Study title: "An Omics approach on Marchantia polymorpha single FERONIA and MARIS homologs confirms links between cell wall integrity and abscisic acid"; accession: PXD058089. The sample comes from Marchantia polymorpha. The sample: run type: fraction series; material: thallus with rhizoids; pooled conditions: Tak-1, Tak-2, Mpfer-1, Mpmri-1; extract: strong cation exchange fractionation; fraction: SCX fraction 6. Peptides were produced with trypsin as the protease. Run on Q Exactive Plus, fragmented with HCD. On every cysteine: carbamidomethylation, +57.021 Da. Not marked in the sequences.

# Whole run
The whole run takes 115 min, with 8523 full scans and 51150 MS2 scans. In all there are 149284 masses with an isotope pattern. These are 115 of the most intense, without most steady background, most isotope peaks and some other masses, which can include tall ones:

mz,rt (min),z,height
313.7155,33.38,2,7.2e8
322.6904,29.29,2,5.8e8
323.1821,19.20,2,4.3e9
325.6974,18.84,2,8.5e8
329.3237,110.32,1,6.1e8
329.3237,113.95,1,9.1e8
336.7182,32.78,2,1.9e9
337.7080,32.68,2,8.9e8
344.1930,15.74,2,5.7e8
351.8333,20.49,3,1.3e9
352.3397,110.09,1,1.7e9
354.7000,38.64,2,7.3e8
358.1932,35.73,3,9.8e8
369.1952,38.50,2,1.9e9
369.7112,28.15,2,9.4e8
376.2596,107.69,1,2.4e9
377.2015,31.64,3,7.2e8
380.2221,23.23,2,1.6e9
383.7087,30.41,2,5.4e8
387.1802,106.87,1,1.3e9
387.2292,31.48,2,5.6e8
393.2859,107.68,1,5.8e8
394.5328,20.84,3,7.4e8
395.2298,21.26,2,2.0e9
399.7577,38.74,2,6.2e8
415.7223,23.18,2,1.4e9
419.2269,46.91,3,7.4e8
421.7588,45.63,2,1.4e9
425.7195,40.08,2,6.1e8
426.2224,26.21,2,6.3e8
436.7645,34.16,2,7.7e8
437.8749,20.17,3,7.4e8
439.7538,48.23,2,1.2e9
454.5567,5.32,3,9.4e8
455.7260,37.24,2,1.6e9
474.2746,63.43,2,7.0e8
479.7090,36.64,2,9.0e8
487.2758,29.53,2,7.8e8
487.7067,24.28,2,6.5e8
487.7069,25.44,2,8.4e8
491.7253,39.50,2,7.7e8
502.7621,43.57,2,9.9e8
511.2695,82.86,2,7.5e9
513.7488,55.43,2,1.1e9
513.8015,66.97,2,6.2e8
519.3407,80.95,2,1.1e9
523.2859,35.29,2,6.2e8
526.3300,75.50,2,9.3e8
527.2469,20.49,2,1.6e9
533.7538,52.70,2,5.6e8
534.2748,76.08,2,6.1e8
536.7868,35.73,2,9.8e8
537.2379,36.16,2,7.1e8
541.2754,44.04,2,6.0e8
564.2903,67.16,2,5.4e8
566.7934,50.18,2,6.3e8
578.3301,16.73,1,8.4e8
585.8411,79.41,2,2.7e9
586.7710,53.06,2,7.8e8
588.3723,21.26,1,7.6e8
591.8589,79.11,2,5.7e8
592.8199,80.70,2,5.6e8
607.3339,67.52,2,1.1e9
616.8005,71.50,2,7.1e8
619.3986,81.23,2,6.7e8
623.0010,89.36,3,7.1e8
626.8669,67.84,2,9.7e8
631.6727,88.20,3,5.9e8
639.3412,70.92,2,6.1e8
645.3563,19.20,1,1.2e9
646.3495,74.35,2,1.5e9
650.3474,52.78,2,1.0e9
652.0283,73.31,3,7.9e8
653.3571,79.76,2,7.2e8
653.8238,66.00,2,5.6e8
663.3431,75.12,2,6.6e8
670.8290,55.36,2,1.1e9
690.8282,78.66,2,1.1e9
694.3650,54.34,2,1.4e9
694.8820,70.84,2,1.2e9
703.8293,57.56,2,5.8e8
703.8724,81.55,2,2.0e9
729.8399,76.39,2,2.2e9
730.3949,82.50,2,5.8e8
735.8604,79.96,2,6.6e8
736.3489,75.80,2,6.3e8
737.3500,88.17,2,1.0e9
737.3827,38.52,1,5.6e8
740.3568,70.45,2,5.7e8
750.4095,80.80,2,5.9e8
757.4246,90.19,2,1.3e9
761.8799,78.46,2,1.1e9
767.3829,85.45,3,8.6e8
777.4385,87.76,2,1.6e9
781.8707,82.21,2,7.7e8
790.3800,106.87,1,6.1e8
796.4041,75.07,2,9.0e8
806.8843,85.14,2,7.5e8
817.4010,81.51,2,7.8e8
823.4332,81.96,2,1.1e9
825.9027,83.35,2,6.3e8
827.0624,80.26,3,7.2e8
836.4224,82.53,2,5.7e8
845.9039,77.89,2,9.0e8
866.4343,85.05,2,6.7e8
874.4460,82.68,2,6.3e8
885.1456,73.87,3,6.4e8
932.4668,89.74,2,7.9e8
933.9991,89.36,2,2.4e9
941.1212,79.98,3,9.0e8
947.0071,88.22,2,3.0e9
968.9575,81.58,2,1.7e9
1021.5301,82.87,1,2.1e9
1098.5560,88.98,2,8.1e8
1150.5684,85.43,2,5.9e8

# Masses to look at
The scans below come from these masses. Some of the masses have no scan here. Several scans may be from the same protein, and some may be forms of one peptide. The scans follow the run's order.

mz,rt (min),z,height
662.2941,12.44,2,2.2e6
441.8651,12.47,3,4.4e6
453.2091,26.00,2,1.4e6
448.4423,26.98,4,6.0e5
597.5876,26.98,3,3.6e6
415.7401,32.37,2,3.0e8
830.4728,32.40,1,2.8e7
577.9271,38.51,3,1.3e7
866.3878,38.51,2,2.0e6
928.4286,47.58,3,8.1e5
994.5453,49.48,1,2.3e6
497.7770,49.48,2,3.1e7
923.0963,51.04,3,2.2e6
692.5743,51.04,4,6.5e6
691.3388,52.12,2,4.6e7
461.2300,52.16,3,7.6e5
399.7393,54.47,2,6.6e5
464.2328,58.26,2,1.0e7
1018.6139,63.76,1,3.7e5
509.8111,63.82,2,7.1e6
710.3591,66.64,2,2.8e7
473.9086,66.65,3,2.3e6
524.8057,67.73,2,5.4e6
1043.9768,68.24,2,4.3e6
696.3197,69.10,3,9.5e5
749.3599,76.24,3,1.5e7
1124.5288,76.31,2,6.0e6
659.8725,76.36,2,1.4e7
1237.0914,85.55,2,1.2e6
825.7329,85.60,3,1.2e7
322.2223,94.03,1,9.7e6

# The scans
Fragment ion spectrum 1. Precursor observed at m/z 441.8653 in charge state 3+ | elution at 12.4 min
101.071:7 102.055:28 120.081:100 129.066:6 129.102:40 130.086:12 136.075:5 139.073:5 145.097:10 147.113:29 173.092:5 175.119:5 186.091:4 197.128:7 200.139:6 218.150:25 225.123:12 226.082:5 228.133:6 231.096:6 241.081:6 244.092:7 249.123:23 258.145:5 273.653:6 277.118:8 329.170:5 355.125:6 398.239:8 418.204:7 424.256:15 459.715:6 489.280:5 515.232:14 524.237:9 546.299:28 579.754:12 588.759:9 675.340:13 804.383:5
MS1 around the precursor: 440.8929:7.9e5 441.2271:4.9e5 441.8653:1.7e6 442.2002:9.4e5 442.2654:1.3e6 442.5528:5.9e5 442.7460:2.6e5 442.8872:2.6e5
Candidates, best first:
#1 FEENEEGGERK 0.99
Annotation:
imm. E 102.06
imm. F 120.08
y1-18 129.10
y1-17 130.09
y1 147.11
internal EN-18 226.08
internal EN 244.09
a2 249.12
y5(2+) 273.65
b2 277.12
y6-18(2+) 329.17
y8(2+) 459.72
y4 489.28
y9-18(2+) 515.23
y9(2+) 524.24
y5 546.30
y10-18(2+) 579.75
y10(2+) 588.76
y6 675.34
y7 804.38

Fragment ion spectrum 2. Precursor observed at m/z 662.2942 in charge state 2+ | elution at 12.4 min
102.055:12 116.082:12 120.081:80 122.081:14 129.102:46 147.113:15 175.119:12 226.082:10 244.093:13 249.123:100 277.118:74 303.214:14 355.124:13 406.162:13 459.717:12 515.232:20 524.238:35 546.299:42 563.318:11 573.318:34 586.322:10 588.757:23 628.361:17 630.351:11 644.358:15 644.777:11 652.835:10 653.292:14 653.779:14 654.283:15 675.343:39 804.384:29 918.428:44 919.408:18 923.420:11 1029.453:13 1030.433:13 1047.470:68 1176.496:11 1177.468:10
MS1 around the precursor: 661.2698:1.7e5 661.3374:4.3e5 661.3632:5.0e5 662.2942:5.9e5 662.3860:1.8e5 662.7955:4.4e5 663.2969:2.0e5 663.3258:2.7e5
The same neutral mass as scan 1, at another charge and at about the same time. Shared peaks include that scan's b2, y1, y5, y6, y7, y8(2+), y9(2+) and y10(2+).
Candidates, best first:
#1 FEENEEGGERK 0.99
Annotation:
imm. E 102.06
imm. F 120.08
y1-18 129.10
y1 147.11
internal EN-18 226.08
internal EN 244.09
a2 249.12
b2 277.12
y2 303.21
b3 406.16
y8(2+) 459.72
y9-18(2+) 515.23
y9(2+) 524.24
y5 546.30
y10(2+) 588.76
precursor-18(2+) 653.29
precursor-17(2+) 653.78
precursor-17(2+)+i 654.28
y6 675.34
y7 804.38
y8 918.43
y9-18 1029.45
y9 1047.47
b10 1177.47

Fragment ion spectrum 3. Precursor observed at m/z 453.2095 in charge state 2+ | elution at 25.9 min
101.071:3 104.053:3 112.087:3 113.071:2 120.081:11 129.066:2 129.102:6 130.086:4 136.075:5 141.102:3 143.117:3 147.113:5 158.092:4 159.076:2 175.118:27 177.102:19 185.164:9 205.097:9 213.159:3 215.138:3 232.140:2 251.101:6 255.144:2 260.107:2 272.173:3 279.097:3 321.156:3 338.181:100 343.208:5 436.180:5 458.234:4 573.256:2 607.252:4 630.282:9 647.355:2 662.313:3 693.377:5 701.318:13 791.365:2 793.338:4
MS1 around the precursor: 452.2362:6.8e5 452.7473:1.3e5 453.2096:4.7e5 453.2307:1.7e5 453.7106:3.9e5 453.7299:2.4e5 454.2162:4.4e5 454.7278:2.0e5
Candidates, best first: unknown

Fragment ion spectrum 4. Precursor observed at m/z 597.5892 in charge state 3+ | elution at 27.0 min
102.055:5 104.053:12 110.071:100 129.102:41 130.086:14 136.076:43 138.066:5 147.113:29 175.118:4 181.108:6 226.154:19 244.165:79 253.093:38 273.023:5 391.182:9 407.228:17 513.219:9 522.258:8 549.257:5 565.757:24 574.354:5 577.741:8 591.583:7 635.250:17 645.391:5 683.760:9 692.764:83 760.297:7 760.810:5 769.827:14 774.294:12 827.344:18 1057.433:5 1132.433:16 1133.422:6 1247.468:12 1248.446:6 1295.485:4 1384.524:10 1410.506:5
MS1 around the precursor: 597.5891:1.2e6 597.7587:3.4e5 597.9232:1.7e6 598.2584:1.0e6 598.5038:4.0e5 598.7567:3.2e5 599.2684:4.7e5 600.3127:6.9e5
Candidates, best first:
#1 HDTGRVDEDEDDYPK 0.99
Annotation:
imm. E 102.06
imm. H 110.07
y1-18 129.10
y1-17 130.09
imm. Y 136.08
y1 147.11
y2-18 226.15
y2 244.17
b2 253.09
b7(2+) 391.18
y3 407.23
b9(2+) 513.22
y4 522.26
b5-18 549.26
b10(2+) 577.74
precursor-18(3+) 591.58
b11(2+) 635.25
b12-18(2+) 683.76
b12(2+) 692.76
y13(2+) 769.83
b13(2+) 774.29
y14(2+) 827.34
b12 1384.52

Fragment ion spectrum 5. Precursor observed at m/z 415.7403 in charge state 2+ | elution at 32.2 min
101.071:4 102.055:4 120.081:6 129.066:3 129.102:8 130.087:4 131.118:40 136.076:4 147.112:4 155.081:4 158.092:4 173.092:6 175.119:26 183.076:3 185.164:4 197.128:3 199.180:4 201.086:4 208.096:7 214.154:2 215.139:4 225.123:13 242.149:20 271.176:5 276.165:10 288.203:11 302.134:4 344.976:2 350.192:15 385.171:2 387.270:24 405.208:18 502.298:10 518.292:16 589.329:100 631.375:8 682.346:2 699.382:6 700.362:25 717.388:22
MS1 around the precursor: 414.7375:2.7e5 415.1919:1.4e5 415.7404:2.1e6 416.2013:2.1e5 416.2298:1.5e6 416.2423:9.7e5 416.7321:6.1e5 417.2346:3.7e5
Candidates, best first:
#1 LQSDVLR 0.99
Annotation:
imm. Q 101.07
y1-17 158.09
y1 175.12
a2 214.15
b2-17 225.12
b2 242.15
y2-17 271.18
y2 288.20
internal SDV 302.13
y6-18(2+) 350.19
y3 387.27
y4 502.30
y5 589.33
y6-18 699.38
y6-17 700.36
y6 717.39

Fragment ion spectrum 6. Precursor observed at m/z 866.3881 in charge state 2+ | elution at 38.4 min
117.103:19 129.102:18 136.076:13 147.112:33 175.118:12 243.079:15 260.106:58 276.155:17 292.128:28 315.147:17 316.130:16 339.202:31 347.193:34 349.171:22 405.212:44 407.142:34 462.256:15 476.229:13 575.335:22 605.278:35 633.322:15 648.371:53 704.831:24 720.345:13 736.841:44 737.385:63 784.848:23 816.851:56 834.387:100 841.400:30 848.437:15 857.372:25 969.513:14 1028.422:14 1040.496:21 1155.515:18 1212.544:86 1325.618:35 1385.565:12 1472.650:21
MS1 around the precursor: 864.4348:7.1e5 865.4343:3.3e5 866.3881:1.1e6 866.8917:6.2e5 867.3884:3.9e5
Candidates, best first:
#1 VCM[Oxidation]LGDAQHVEEAEK 0.99
Annotation:
y1-18 129.10
y1 147.11
b2 260.11
y2 276.16
y3 347.19
b3 407.14
y4 476.23
y5 605.28
y13(2+) 736.84
y14-64(2+) 784.85
y14(2+) 816.85
precursor-64(2+) 834.39
y7 841.40
precursor-18(2+) 857.37
b9 1028.42
y9 1040.50
y10 1155.52
y11 1212.54
y12 1325.62
b12 1385.57
y13 1472.65

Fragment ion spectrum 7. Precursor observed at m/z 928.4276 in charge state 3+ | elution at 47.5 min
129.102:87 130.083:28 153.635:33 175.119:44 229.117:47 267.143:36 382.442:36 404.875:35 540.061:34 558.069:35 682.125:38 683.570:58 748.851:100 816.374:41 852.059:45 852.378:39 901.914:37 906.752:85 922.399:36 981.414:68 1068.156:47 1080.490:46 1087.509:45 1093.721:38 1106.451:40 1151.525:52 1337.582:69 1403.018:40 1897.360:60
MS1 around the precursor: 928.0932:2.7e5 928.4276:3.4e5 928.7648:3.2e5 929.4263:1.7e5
Candidates, best first:
#1 VETNKEAGEEETKDAAVDTEM[Oxidation]QVSR with an M+1 precursor 0.65
#2 VETN[Deamidated]KEAGEEETKDAAVDTEM[Oxidation]QVSR 0.20
Annotation under the best match:
y1 175.12
b2 229.12
b15(2+) 816.37
precursor-64(3+) 906.75
precursor-17(3+) 922.40
y8 981.41
y9 1080.49
b10 1087.51
y10 1151.53
y12 1337.58

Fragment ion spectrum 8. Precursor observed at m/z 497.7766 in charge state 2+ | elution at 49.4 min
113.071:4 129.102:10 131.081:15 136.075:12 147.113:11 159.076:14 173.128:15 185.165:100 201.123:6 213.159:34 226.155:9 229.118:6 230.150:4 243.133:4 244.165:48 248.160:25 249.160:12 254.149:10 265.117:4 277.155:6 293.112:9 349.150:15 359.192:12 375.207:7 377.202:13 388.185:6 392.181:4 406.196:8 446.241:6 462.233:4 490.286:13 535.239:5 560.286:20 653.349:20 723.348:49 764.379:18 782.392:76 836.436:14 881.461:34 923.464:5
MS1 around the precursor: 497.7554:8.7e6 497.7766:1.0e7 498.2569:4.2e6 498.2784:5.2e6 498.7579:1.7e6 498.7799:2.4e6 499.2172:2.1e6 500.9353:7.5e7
Candidates, best first:
#1 IVEYLETK 0.99
Annotation:
y1-18 129.10
imm. Y 136.08
y1 147.11
a2 185.17
internal VE-28 201.12
b2 213.16
internal VE 229.12
y2-18 230.15
internal LE 243.13
y2 248.16
internal YL-28 249.16
internal EY-28 265.12
internal YL 277.16
internal EY 293.11
y3-18 359.19
y3 377.20
internal EYL-18 388.19
internal VEY 392.18
internal EYL 406.20
y4 490.29
internal EYLE 535.24
y5 653.35
y6-18 764.38
y6 782.39
y7 881.46
Looks chimeric with: ASIYNAMPK/2 at m/z 497.75, with b2 159.08, y2 244.17, y3 375.21, y4 446.24, y5 560.29, y6 723.35, y7 836.44, y8 923.46

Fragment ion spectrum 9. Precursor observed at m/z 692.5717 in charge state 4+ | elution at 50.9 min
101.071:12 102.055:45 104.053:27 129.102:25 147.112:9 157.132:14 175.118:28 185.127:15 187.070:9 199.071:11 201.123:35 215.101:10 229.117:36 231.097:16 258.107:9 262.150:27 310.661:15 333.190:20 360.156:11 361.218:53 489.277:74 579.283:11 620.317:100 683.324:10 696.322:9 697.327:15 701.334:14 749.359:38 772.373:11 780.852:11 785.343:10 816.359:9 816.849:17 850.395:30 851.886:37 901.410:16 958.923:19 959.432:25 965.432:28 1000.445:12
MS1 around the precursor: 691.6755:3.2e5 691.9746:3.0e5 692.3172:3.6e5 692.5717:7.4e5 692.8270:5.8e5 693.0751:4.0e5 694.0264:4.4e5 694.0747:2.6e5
Candidates, best first:
#1 VETNKEAGEEETKDAAVDTEMQVSR with an M+1 precursor 0.99
Annotation:
imm. Q 101.07
imm. E 102.06
imm. M 104.05
y1 175.12
internal GE 187.07
a2 201.12
internal VD 215.10
b2 229.12
internal ET 231.10
internal EAG 258.11
y2 262.15
y5(2+) 310.66
y3 361.22
y4 489.28
y5 620.32
b6-18 683.32
b6 701.33
y6 749.36
b7 772.37
b14(2+) 780.85
b15(2+) 816.36
y7 850.40
b16(2+) 851.89
b17(2+) 901.41
b18(2+) 958.92
b18(2+)+i 959.43
y8 965.43
b19-18(2+) 1000.45

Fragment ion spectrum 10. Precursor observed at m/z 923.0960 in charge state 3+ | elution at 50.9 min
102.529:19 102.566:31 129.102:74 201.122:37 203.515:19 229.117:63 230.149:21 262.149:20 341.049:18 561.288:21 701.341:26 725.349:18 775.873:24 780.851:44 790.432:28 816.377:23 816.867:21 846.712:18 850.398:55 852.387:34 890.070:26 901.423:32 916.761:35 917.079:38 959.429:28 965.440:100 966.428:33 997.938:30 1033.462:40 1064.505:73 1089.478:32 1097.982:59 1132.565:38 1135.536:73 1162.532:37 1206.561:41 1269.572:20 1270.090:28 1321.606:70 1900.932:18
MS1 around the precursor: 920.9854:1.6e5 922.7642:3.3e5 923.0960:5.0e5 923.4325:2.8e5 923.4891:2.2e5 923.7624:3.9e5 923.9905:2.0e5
Candidates, best first:
#1 VETNKEAGEEETKDAAVDTEMQVSR with an M+1 precursor 0.99
Annotation:
a2 201.12
b2 229.12
internal TK 230.15
y2 262.15
b6 701.34
y13(2+) 725.35
y14(2+) 775.87
b14(2+) 780.85
b15(2+) 816.38
y7 850.40
b17(2+) 901.42
precursor-18(3+) 916.76
precursor-17(3+) 917.08
y8 965.44
y18(2+) 997.94
y19(2+) 1033.46
y9 1064.51
y20-17(2+) 1089.48
y20(2+) 1097.98
y10 1135.54
y11 1206.56
y23(2+) 1269.57
y12 1321.61

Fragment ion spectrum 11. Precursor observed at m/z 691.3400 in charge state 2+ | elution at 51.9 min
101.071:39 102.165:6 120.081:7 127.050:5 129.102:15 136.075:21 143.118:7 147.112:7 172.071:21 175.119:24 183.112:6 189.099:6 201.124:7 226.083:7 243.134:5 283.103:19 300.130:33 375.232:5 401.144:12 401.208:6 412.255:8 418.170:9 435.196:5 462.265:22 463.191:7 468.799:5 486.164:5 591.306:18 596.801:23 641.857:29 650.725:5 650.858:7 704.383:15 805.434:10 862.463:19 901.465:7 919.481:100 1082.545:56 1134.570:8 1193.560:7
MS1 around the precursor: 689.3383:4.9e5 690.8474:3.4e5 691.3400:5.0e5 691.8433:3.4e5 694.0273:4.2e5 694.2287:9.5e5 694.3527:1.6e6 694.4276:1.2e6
Candidates, best first:
#1 GNQYGGTLESSIR 0.99
Annotation:
imm. Q 101.07
imm. Y 136.08
b2 172.07
y1 175.12
internal SI-18 183.11
internal SI 201.12
internal LE 243.13
b3-17 283.10
b3 300.13
y3 375.23
a4 435.20
y4 462.27
b4 463.19
y5 591.31
y11-18(2+) 596.80
y6 704.38
y7 805.43
y8 862.46
y9-18 901.47
y9 919.48
y10 1082.55
y11-17 1193.56

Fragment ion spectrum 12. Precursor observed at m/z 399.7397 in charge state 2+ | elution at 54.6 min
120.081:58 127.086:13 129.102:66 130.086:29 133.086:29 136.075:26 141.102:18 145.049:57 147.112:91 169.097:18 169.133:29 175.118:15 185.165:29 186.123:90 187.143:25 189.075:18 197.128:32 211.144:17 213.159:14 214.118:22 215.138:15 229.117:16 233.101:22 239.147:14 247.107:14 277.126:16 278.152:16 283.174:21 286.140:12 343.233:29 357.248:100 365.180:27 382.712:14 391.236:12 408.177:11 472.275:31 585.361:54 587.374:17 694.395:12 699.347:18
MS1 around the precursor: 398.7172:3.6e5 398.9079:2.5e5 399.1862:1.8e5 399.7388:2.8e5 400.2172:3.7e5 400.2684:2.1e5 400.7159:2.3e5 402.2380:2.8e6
Candidates, best first:
#1 NVLDPLK 0.65
Annotation:
y1-18 129.10
y1-17 130.09
y1 147.11
a2 186.12
b2 214.12
y3 357.25
y4 472.28
y5 585.36

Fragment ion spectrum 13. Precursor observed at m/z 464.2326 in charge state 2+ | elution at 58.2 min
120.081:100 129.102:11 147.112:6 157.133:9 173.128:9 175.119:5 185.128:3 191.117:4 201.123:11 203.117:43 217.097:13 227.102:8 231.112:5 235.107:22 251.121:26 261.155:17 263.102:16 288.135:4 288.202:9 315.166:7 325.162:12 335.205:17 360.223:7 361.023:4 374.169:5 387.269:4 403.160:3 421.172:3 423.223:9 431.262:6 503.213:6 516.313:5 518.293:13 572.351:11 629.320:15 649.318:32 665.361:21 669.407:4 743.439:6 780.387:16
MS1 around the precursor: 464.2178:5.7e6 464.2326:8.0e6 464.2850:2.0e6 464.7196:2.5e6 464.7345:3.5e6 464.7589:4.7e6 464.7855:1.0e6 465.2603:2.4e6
Candidates, best first:
#1 FDFSAVNK 0.99
Annotation:
imm. F 120.08
y1-18 129.10
y1 147.11
a2 235.11
y2 261.16
b2 263.10
y3 360.22
internal DFSA 421.17
y4 431.26
y5 518.29
y6 665.36
y7 780.39

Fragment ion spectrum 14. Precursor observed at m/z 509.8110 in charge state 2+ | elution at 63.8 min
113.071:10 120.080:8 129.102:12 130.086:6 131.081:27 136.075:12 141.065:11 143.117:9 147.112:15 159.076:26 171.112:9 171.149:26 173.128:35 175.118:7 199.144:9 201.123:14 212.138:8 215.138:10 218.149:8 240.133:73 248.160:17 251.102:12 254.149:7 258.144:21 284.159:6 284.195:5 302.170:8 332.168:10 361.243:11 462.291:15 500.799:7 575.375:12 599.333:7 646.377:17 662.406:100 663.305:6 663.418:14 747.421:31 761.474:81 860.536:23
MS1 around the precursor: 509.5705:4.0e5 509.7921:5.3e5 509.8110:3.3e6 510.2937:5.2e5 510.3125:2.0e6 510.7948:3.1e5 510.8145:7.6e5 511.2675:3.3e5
Candidates, best first:
#1 GTVVSLTLTK 0.99
Annotation:
y1-18 129.10
y1-17 130.09
a2 131.08
b2-18 141.07
y1 147.11
b2 159.08
internal VV-28 171.15
internal TV-28 173.13
internal VV 199.14
internal TV 201.12
internal LT 215.14
b3-18 240.13
y2 248.16
b3 258.14
internal SLT-18 284.16
internal SLT 302.17
y3 361.24
y4 462.29
precursor-18(2+) 500.80
y5 575.38
y6 662.41
y7 761.47
y8 860.54

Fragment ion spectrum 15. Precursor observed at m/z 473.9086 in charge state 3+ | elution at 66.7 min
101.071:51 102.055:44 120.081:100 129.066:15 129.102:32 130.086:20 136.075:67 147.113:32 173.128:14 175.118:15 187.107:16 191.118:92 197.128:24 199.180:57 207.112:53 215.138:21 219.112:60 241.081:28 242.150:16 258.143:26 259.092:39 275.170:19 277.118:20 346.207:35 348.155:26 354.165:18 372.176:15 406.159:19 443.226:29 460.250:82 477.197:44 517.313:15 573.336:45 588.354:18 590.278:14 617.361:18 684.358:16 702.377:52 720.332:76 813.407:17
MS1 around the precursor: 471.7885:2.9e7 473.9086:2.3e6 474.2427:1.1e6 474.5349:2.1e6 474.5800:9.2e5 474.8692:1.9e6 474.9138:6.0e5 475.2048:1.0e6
Candidates, best first:
#1 AFEELQEINAQK 0.99
Annotation:
imm. Q 101.07
imm. E 102.06
imm. F 120.08
y1-18 129.10
y1-17 130.09
y1 147.11
a2 191.12
b2 219.11
internal EE-18 241.08
internal LQ 242.15
y2-17 258.14
internal EE 259.09
y2 275.17
internal FE 277.12
y3 346.21
b3 348.16
internal EEL-18 354.17
internal EEL 372.18
internal FEE 406.16
y4-17 443.23
y4 460.25
b4 477.20
y5 573.34
b5 590.28
y6 702.38
y7-17 813.41

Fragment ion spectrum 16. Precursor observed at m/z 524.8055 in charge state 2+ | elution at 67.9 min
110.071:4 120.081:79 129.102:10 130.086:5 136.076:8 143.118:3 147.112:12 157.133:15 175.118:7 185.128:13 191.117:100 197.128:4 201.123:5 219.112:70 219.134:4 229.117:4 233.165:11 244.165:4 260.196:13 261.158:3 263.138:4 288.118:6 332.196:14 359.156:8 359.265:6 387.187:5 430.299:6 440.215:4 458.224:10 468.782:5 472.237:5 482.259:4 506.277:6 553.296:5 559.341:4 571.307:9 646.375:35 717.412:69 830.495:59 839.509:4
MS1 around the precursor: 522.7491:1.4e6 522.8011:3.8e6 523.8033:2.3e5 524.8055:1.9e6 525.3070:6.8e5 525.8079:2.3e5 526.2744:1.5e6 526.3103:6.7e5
Candidates, best first:
#1 AFLASEAVIK 0.99
Annotation:
imm. F 120.08
y1-18 129.10
y1-17 130.09
y1 147.11
internal LA-28 157.13
internal LA 185.13
a2 191.12
b2 219.11
internal FL-28 233.17
y2 260.20
internal FL 261.16
internal ASE 288.12
b3 332.20
internal ASEA 359.16
y3 359.27
internal SEAV 387.19
y4 430.30
y5 559.34
y6 646.38
y7 717.41
y8 830.50

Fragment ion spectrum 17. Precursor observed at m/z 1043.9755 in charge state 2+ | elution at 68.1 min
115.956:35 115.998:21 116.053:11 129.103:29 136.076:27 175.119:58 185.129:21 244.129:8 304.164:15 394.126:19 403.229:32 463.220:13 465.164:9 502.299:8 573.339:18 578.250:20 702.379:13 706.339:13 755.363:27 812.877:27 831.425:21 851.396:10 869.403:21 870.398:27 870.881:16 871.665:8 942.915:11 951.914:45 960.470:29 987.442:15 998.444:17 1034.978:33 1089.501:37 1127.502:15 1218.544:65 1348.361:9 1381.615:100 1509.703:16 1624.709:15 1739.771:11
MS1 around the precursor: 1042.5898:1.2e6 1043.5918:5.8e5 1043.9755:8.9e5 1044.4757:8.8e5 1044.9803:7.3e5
Candidates, best first:
#1 LAYDDKYEEEEEAVVER 0.99
Annotation:
imm. Y 136.08
y1 175.12
b2 185.13
internal DK 244.13
y2 304.16
internal YDD 394.13
y3 403.23
b4 463.22
internal AYDD 465.16
y4 502.30
y5 573.34
b5 578.25
y6 702.38
b6 706.34
y12(2+) 755.36
y13(2+) 812.88
y7 831.43
b7-18 851.40
b7 869.40
y14(2+) 870.40
y15-18(2+) 942.92
y15(2+) 951.91
y8 960.47
y16(2+) 987.44
b8 998.44
precursor-18(2+) 1034.98
y9 1089.50
b9 1127.50
y10 1218.54
y11 1381.62
y12 1509.70
y13 1624.71
y14 1739.77

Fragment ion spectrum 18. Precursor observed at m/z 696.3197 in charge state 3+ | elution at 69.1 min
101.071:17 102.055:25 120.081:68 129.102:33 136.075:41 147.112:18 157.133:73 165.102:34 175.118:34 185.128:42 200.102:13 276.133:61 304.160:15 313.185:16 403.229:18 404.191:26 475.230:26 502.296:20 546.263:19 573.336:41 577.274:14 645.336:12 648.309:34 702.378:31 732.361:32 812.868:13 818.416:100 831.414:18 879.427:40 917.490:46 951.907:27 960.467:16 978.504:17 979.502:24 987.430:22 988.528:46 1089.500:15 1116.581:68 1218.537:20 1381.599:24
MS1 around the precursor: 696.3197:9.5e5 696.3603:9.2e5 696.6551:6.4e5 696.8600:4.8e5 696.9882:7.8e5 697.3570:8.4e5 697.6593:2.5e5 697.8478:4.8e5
Same neutral mass as scan 17, at another charge. Shared peaks include that scan's y7, y8, y9, y10, y11, y13(2+), y15(2+) and y16(2+).
Candidates, best first:
#1 LAYDDKYEEEEEAVVER 0.99
Annotation:
imm. E 102.06
imm. Y 136.08
a2 157.13
y1 175.12
b2 185.13
y2 304.16
y3 403.23
y4 502.30
y5 573.34
y6 702.38
y13(2+) 812.87
y7 831.41
y15(2+) 951.91
y8 960.47
y16(2+) 987.43
y9 1089.50
y10 1218.54
y11 1381.60
Looks chimeric with: FQQAVGIALECR/2 at m/z 696.36, with b2 276.13, b3 404.19, b4 475.23, y4 577.27, y5 648.31, y7 818.42, y8 917.49, y10 1116.58

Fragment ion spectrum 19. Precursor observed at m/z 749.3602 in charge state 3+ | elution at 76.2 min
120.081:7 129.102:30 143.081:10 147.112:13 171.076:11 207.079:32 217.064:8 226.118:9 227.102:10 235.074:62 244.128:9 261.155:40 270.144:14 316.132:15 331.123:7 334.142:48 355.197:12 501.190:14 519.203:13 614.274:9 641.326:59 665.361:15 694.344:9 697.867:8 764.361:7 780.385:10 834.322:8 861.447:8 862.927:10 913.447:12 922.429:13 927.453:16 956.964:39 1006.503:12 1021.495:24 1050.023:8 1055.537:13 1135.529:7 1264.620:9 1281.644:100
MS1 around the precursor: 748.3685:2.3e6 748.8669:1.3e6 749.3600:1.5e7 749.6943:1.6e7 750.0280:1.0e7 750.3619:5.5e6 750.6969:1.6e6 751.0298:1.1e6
Compared with scan 13, the neutral mass is about 1318.61 Da heavier. Shared peaks include scan 13's y1, y2, y6 and y7.
Candidates, best first:
#1 M[Oxidation]SVSTDNTIPEKFDFSAVNK 0.99
Annotation:
imm. F 120.08
y1-18 129.10
y1 147.11
b2-64 171.08
a2 207.08
b2-18 217.06
internal PE 227.10
b2 235.07
y2-17 244.13
y2 261.16
b3-64 270.14
b3-18 316.13
internal TDN 331.12
b3 334.14
internal PEK 355.20
y11(2+) 641.33
y6 665.36
y12(2+) 697.87
internal PEKFDF 764.36
y7 780.39
b8-18 834.32
y15(2+) 862.93
y16(2+) 913.45
y8 927.45
y17(2+) 956.96
y18(2+) 1006.50
y19(2+) 1050.02
y11-17 1264.62
y11 1281.64

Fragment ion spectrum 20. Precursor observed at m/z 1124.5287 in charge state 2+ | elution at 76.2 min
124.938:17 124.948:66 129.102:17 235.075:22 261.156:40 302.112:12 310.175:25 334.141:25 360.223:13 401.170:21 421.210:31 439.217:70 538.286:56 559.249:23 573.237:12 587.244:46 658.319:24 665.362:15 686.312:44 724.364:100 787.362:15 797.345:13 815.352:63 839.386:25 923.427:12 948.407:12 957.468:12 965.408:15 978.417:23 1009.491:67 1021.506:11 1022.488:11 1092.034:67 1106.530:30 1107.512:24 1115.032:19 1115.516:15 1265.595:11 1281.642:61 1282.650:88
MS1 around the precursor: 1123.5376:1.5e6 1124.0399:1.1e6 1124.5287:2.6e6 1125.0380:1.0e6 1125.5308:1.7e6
Candidates, best first:
#1 M[Oxidation]SVSTDN[Deamidated]TIPEKFDFSAVNK with an M+1 precursor 0.75
Annotation:
y1-18 129.10
b2 235.08
y2 261.16
b3 334.14
y3 360.22
y6 665.36
b9-18 948.41
y17(2+) 957.47
precursor-64(2+) 1092.03
precursor-18(2+) 1115.03
precursor-17(2+) 1115.52
y11 1281.64
y11+i 1282.65

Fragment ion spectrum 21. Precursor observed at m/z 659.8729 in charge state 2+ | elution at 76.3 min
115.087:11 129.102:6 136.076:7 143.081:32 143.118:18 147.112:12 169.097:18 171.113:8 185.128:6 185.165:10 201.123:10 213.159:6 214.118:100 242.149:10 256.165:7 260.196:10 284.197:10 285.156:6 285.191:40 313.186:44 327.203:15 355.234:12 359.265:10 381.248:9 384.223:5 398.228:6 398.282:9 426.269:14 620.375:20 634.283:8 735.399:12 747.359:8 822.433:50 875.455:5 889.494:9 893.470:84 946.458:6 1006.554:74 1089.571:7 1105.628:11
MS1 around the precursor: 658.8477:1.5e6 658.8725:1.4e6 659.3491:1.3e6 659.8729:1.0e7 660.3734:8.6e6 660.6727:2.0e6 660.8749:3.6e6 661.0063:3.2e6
Candidates, best first:
#1 AAAVLASDGGFVIK 0.99
Annotation:
a2 115.09
y1-18 129.10
b2 143.08
internal AV-28 143.12
y1 147.11
internal AV 171.11
internal LA 185.13
internal VL-28 185.17
internal VL 213.16
b3 214.12
internal AAV 242.15
y2 260.20
internal AVL 284.20
a4 285.19
b4 313.19
internal AAVL 355.23
y3 359.27
b5 426.27
y6 620.38
y7 735.40
y8 822.43
y9-18 875.46
y9 893.47
y10 1006.55
y11 1105.63

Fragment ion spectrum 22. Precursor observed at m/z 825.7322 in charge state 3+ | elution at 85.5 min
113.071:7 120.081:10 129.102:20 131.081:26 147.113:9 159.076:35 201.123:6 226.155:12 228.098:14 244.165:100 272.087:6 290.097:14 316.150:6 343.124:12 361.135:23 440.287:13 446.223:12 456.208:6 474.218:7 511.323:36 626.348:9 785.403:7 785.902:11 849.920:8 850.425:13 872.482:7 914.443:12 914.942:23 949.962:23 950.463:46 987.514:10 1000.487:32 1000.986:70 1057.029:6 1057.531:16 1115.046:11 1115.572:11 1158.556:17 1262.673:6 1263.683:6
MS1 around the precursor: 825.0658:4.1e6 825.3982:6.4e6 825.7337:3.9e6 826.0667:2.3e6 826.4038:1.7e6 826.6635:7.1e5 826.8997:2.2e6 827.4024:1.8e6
Candidates, best first:
#1 ASSDLTAEESGYFKDFVDAPVPK with an M+2 precursor 0.99
Annotation:
imm. F 120.08
y1-18 129.10
a2 131.08
y1 147.11
b2 159.08
y2-18 226.16
b3-18 228.10
y2 244.17
internal SSD-18 272.09
internal SSD 290.10
internal SDL 316.15
b4-18 343.12
b4 361.14
y4 440.29
a5 446.22
b5-18 456.21
b5 474.22
y5 511.32
y6 626.35
y14(2+) 785.40
y14(2+)+i 785.90
y15(2+) 849.92
y15(2+)+i 850.43
y8 872.48
y16(2+) 914.44
y16(2+)+i 914.94
y17(2+) 949.96
y17(2+)+i 950.46
y9 987.51
y18(2+) 1000.49
y18(2+)+i 1000.99
y19(2+) 1057.03
y19(2+)+i 1057.53
y11 1262.67
y11+i 1263.68

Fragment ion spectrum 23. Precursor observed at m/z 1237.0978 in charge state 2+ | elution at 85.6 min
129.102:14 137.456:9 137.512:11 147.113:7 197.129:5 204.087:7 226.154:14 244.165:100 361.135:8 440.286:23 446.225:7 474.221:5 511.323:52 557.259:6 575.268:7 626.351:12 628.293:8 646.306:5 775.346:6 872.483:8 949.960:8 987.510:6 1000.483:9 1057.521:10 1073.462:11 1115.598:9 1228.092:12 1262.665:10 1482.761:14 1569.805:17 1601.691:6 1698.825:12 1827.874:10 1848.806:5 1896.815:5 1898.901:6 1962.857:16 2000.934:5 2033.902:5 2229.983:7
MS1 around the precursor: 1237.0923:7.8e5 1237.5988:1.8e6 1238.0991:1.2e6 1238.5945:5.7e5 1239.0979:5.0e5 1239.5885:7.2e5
Candidates, best first:
#1 ASSDLTAEESGYFKDFVDAPVPK 0.99
Annotation:
y1-18 129.10
y1 147.11
internal PV 197.13
y2-18 226.15
y2 244.17
b4 361.14
y4 440.29
a5 446.23
b5 474.22
y5 511.32
b6-18 557.26
b6 575.27
y6 626.35
b7-18 628.29
b7 646.31
b8 775.35
y8 872.48
y17(2+) 949.96
y9 987.51
y18(2+) 1000.48
y10 1115.60
precursor-18(2+) 1228.09
y11 1262.67
y13 1482.76
y14 1569.81
b15 1601.69
y15 1698.83
y16 1827.87
y17 1898.90
b18 1962.86
b19 2033.90
b21 2229.98

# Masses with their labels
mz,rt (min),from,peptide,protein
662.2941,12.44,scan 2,FEENEEGGERK,HTH La-type RNA-binding domain-containing protein (A0AAF6ALK2)
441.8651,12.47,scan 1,FEENEEGGERK,HTH La-type RNA-binding domain-containing protein (A0AAF6ALK2)
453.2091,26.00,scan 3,unknown,-
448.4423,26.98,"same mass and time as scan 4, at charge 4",HDTGRVDEDEDDYPK,HTH La-type RNA-binding domain-containing protein (A0AAF6ALK2)
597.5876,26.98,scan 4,HDTGRVDEDEDDYPK,HTH La-type RNA-binding domain-containing protein (A0AAF6ALK2)
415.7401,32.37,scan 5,LQSDVLR,Ribosomal protein (A0A176W390)
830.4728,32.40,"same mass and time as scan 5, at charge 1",LQSDVLR,Ribosomal protein (A0A176W390)
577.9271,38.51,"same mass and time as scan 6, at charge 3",VCM[Oxidation]LGDAQHVEEAEK,Ribosomal protein (A0A176W390)
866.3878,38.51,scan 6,VCM[Oxidation]LGDAQHVEEAEK,Ribosomal protein (A0A176W390)
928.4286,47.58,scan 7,VETNKEAGEEETKDAAVDTEM[Oxidation]QVSR with an M+1 precursor (uncertain),HTH La-type RNA-binding domain-containing protein (A0AAF6ALK2)
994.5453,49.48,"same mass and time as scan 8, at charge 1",IVEYLETK,Chalcone-flavonone isomerase family protein (A0A176VJG8)
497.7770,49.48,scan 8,IVEYLETK,Chalcone-flavonone isomerase family protein (A0A176VJG8)
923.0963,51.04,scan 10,VETNKEAGEEETKDAAVDTEMQVSR with an M+1 precursor,HTH La-type RNA-binding domain-containing protein (A0AAF6ALK2)
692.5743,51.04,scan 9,VETNKEAGEEETKDAAVDTEMQVSR with an M+1 precursor,HTH La-type RNA-binding domain-containing protein (A0AAF6ALK2)
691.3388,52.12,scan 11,GNQYGGTLESSIR,Chalcone-flavonone isomerase family protein (A0A176VJG8)
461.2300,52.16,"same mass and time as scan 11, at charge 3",GNQYGGTLESSIR,Chalcone-flavonone isomerase family protein (A0A176VJG8)
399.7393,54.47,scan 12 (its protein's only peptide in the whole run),NVLDPLK (uncertain),"VWFA domain-containing protein (A0A2R6WCH5), if the peptide is right (rests on one peptide)"
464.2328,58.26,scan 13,FDFSAVNK,Chalcone-flavonone isomerase family protein (A0A176VJG8)
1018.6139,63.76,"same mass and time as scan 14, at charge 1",GTVVSLTLTK,HTH La-type RNA-binding domain-containing protein (A0AAF6ALK2)
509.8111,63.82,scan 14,GTVVSLTLTK,HTH La-type RNA-binding domain-containing protein (A0AAF6ALK2)
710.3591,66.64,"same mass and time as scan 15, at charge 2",AFEELQEINAQK,HTH La-type RNA-binding domain-containing protein (A0AAF6ALK2)
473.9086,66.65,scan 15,AFEELQEINAQK,HTH La-type RNA-binding domain-containing protein (A0AAF6ALK2)
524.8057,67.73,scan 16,AFLASEAVIK,Ribosomal protein (A0A176W390)
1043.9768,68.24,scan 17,LAYDDKYEEEEEAVVER,Chalcone-flavonone isomerase family protein (A0A176VJG8)
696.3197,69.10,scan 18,LAYDDKYEEEEEAVVER,Chalcone-flavonone isomerase family protein (A0A176VJG8)
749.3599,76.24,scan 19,M[Oxidation]SVSTDNTIPEKFDFSAVNK,Chalcone-flavonone isomerase family protein (A0A176VJG8)
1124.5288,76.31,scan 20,M[Oxidation]SVSTDN[Deamidated]TIPEKFDFSAVNK with an M+1 precursor (uncertain),"Chalcone-flavonone isomerase family protein (A0A176VJG8), if the peptide is right"
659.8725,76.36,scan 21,AAAVLASDGGFVIK,HTH La-type RNA-binding domain-containing protein (A0AAF6ALK2)
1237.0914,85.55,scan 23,ASSDLTAEESGYFKDFVDAPVPK,Chalcone-flavonone isomerase family protein (A0A176VJG8)
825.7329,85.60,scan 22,ASSDLTAEESGYFKDFVDAPVPK with an M+2 precursor,Chalcone-flavonone isomerase family protein (A0A176VJG8)
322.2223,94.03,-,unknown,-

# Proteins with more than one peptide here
- Scans 1, 2, 4, 7, 9, 10, 14, 15 and 21: 6 peptides of HTH La-type RNA-binding domain-containing protein (Mp_1g04820, A0AAF6ALK2). These scans cover residues 192-203, 213-237, 251-275, 315-328 and 407-417 of its 422 residues.
- Scans 5, 6 and 16: 3 peptides of Ribosomal protein (AXG93_1440s1070, A0A176W390). These scans cover residues 113-119, 173-187 and 217-226 of its 325 residues.
- Scans 8, 11, 13, 17, 18, 19, 22 and 23: 6 peptides of Chalcone-flavonone isomerase family protein (AXG93_606s1040, A0A176VJG8). These scans cover residues 91-113, 125-137, 140-164 and 184-203 of its 236 residues. Scan 20 may belong here too.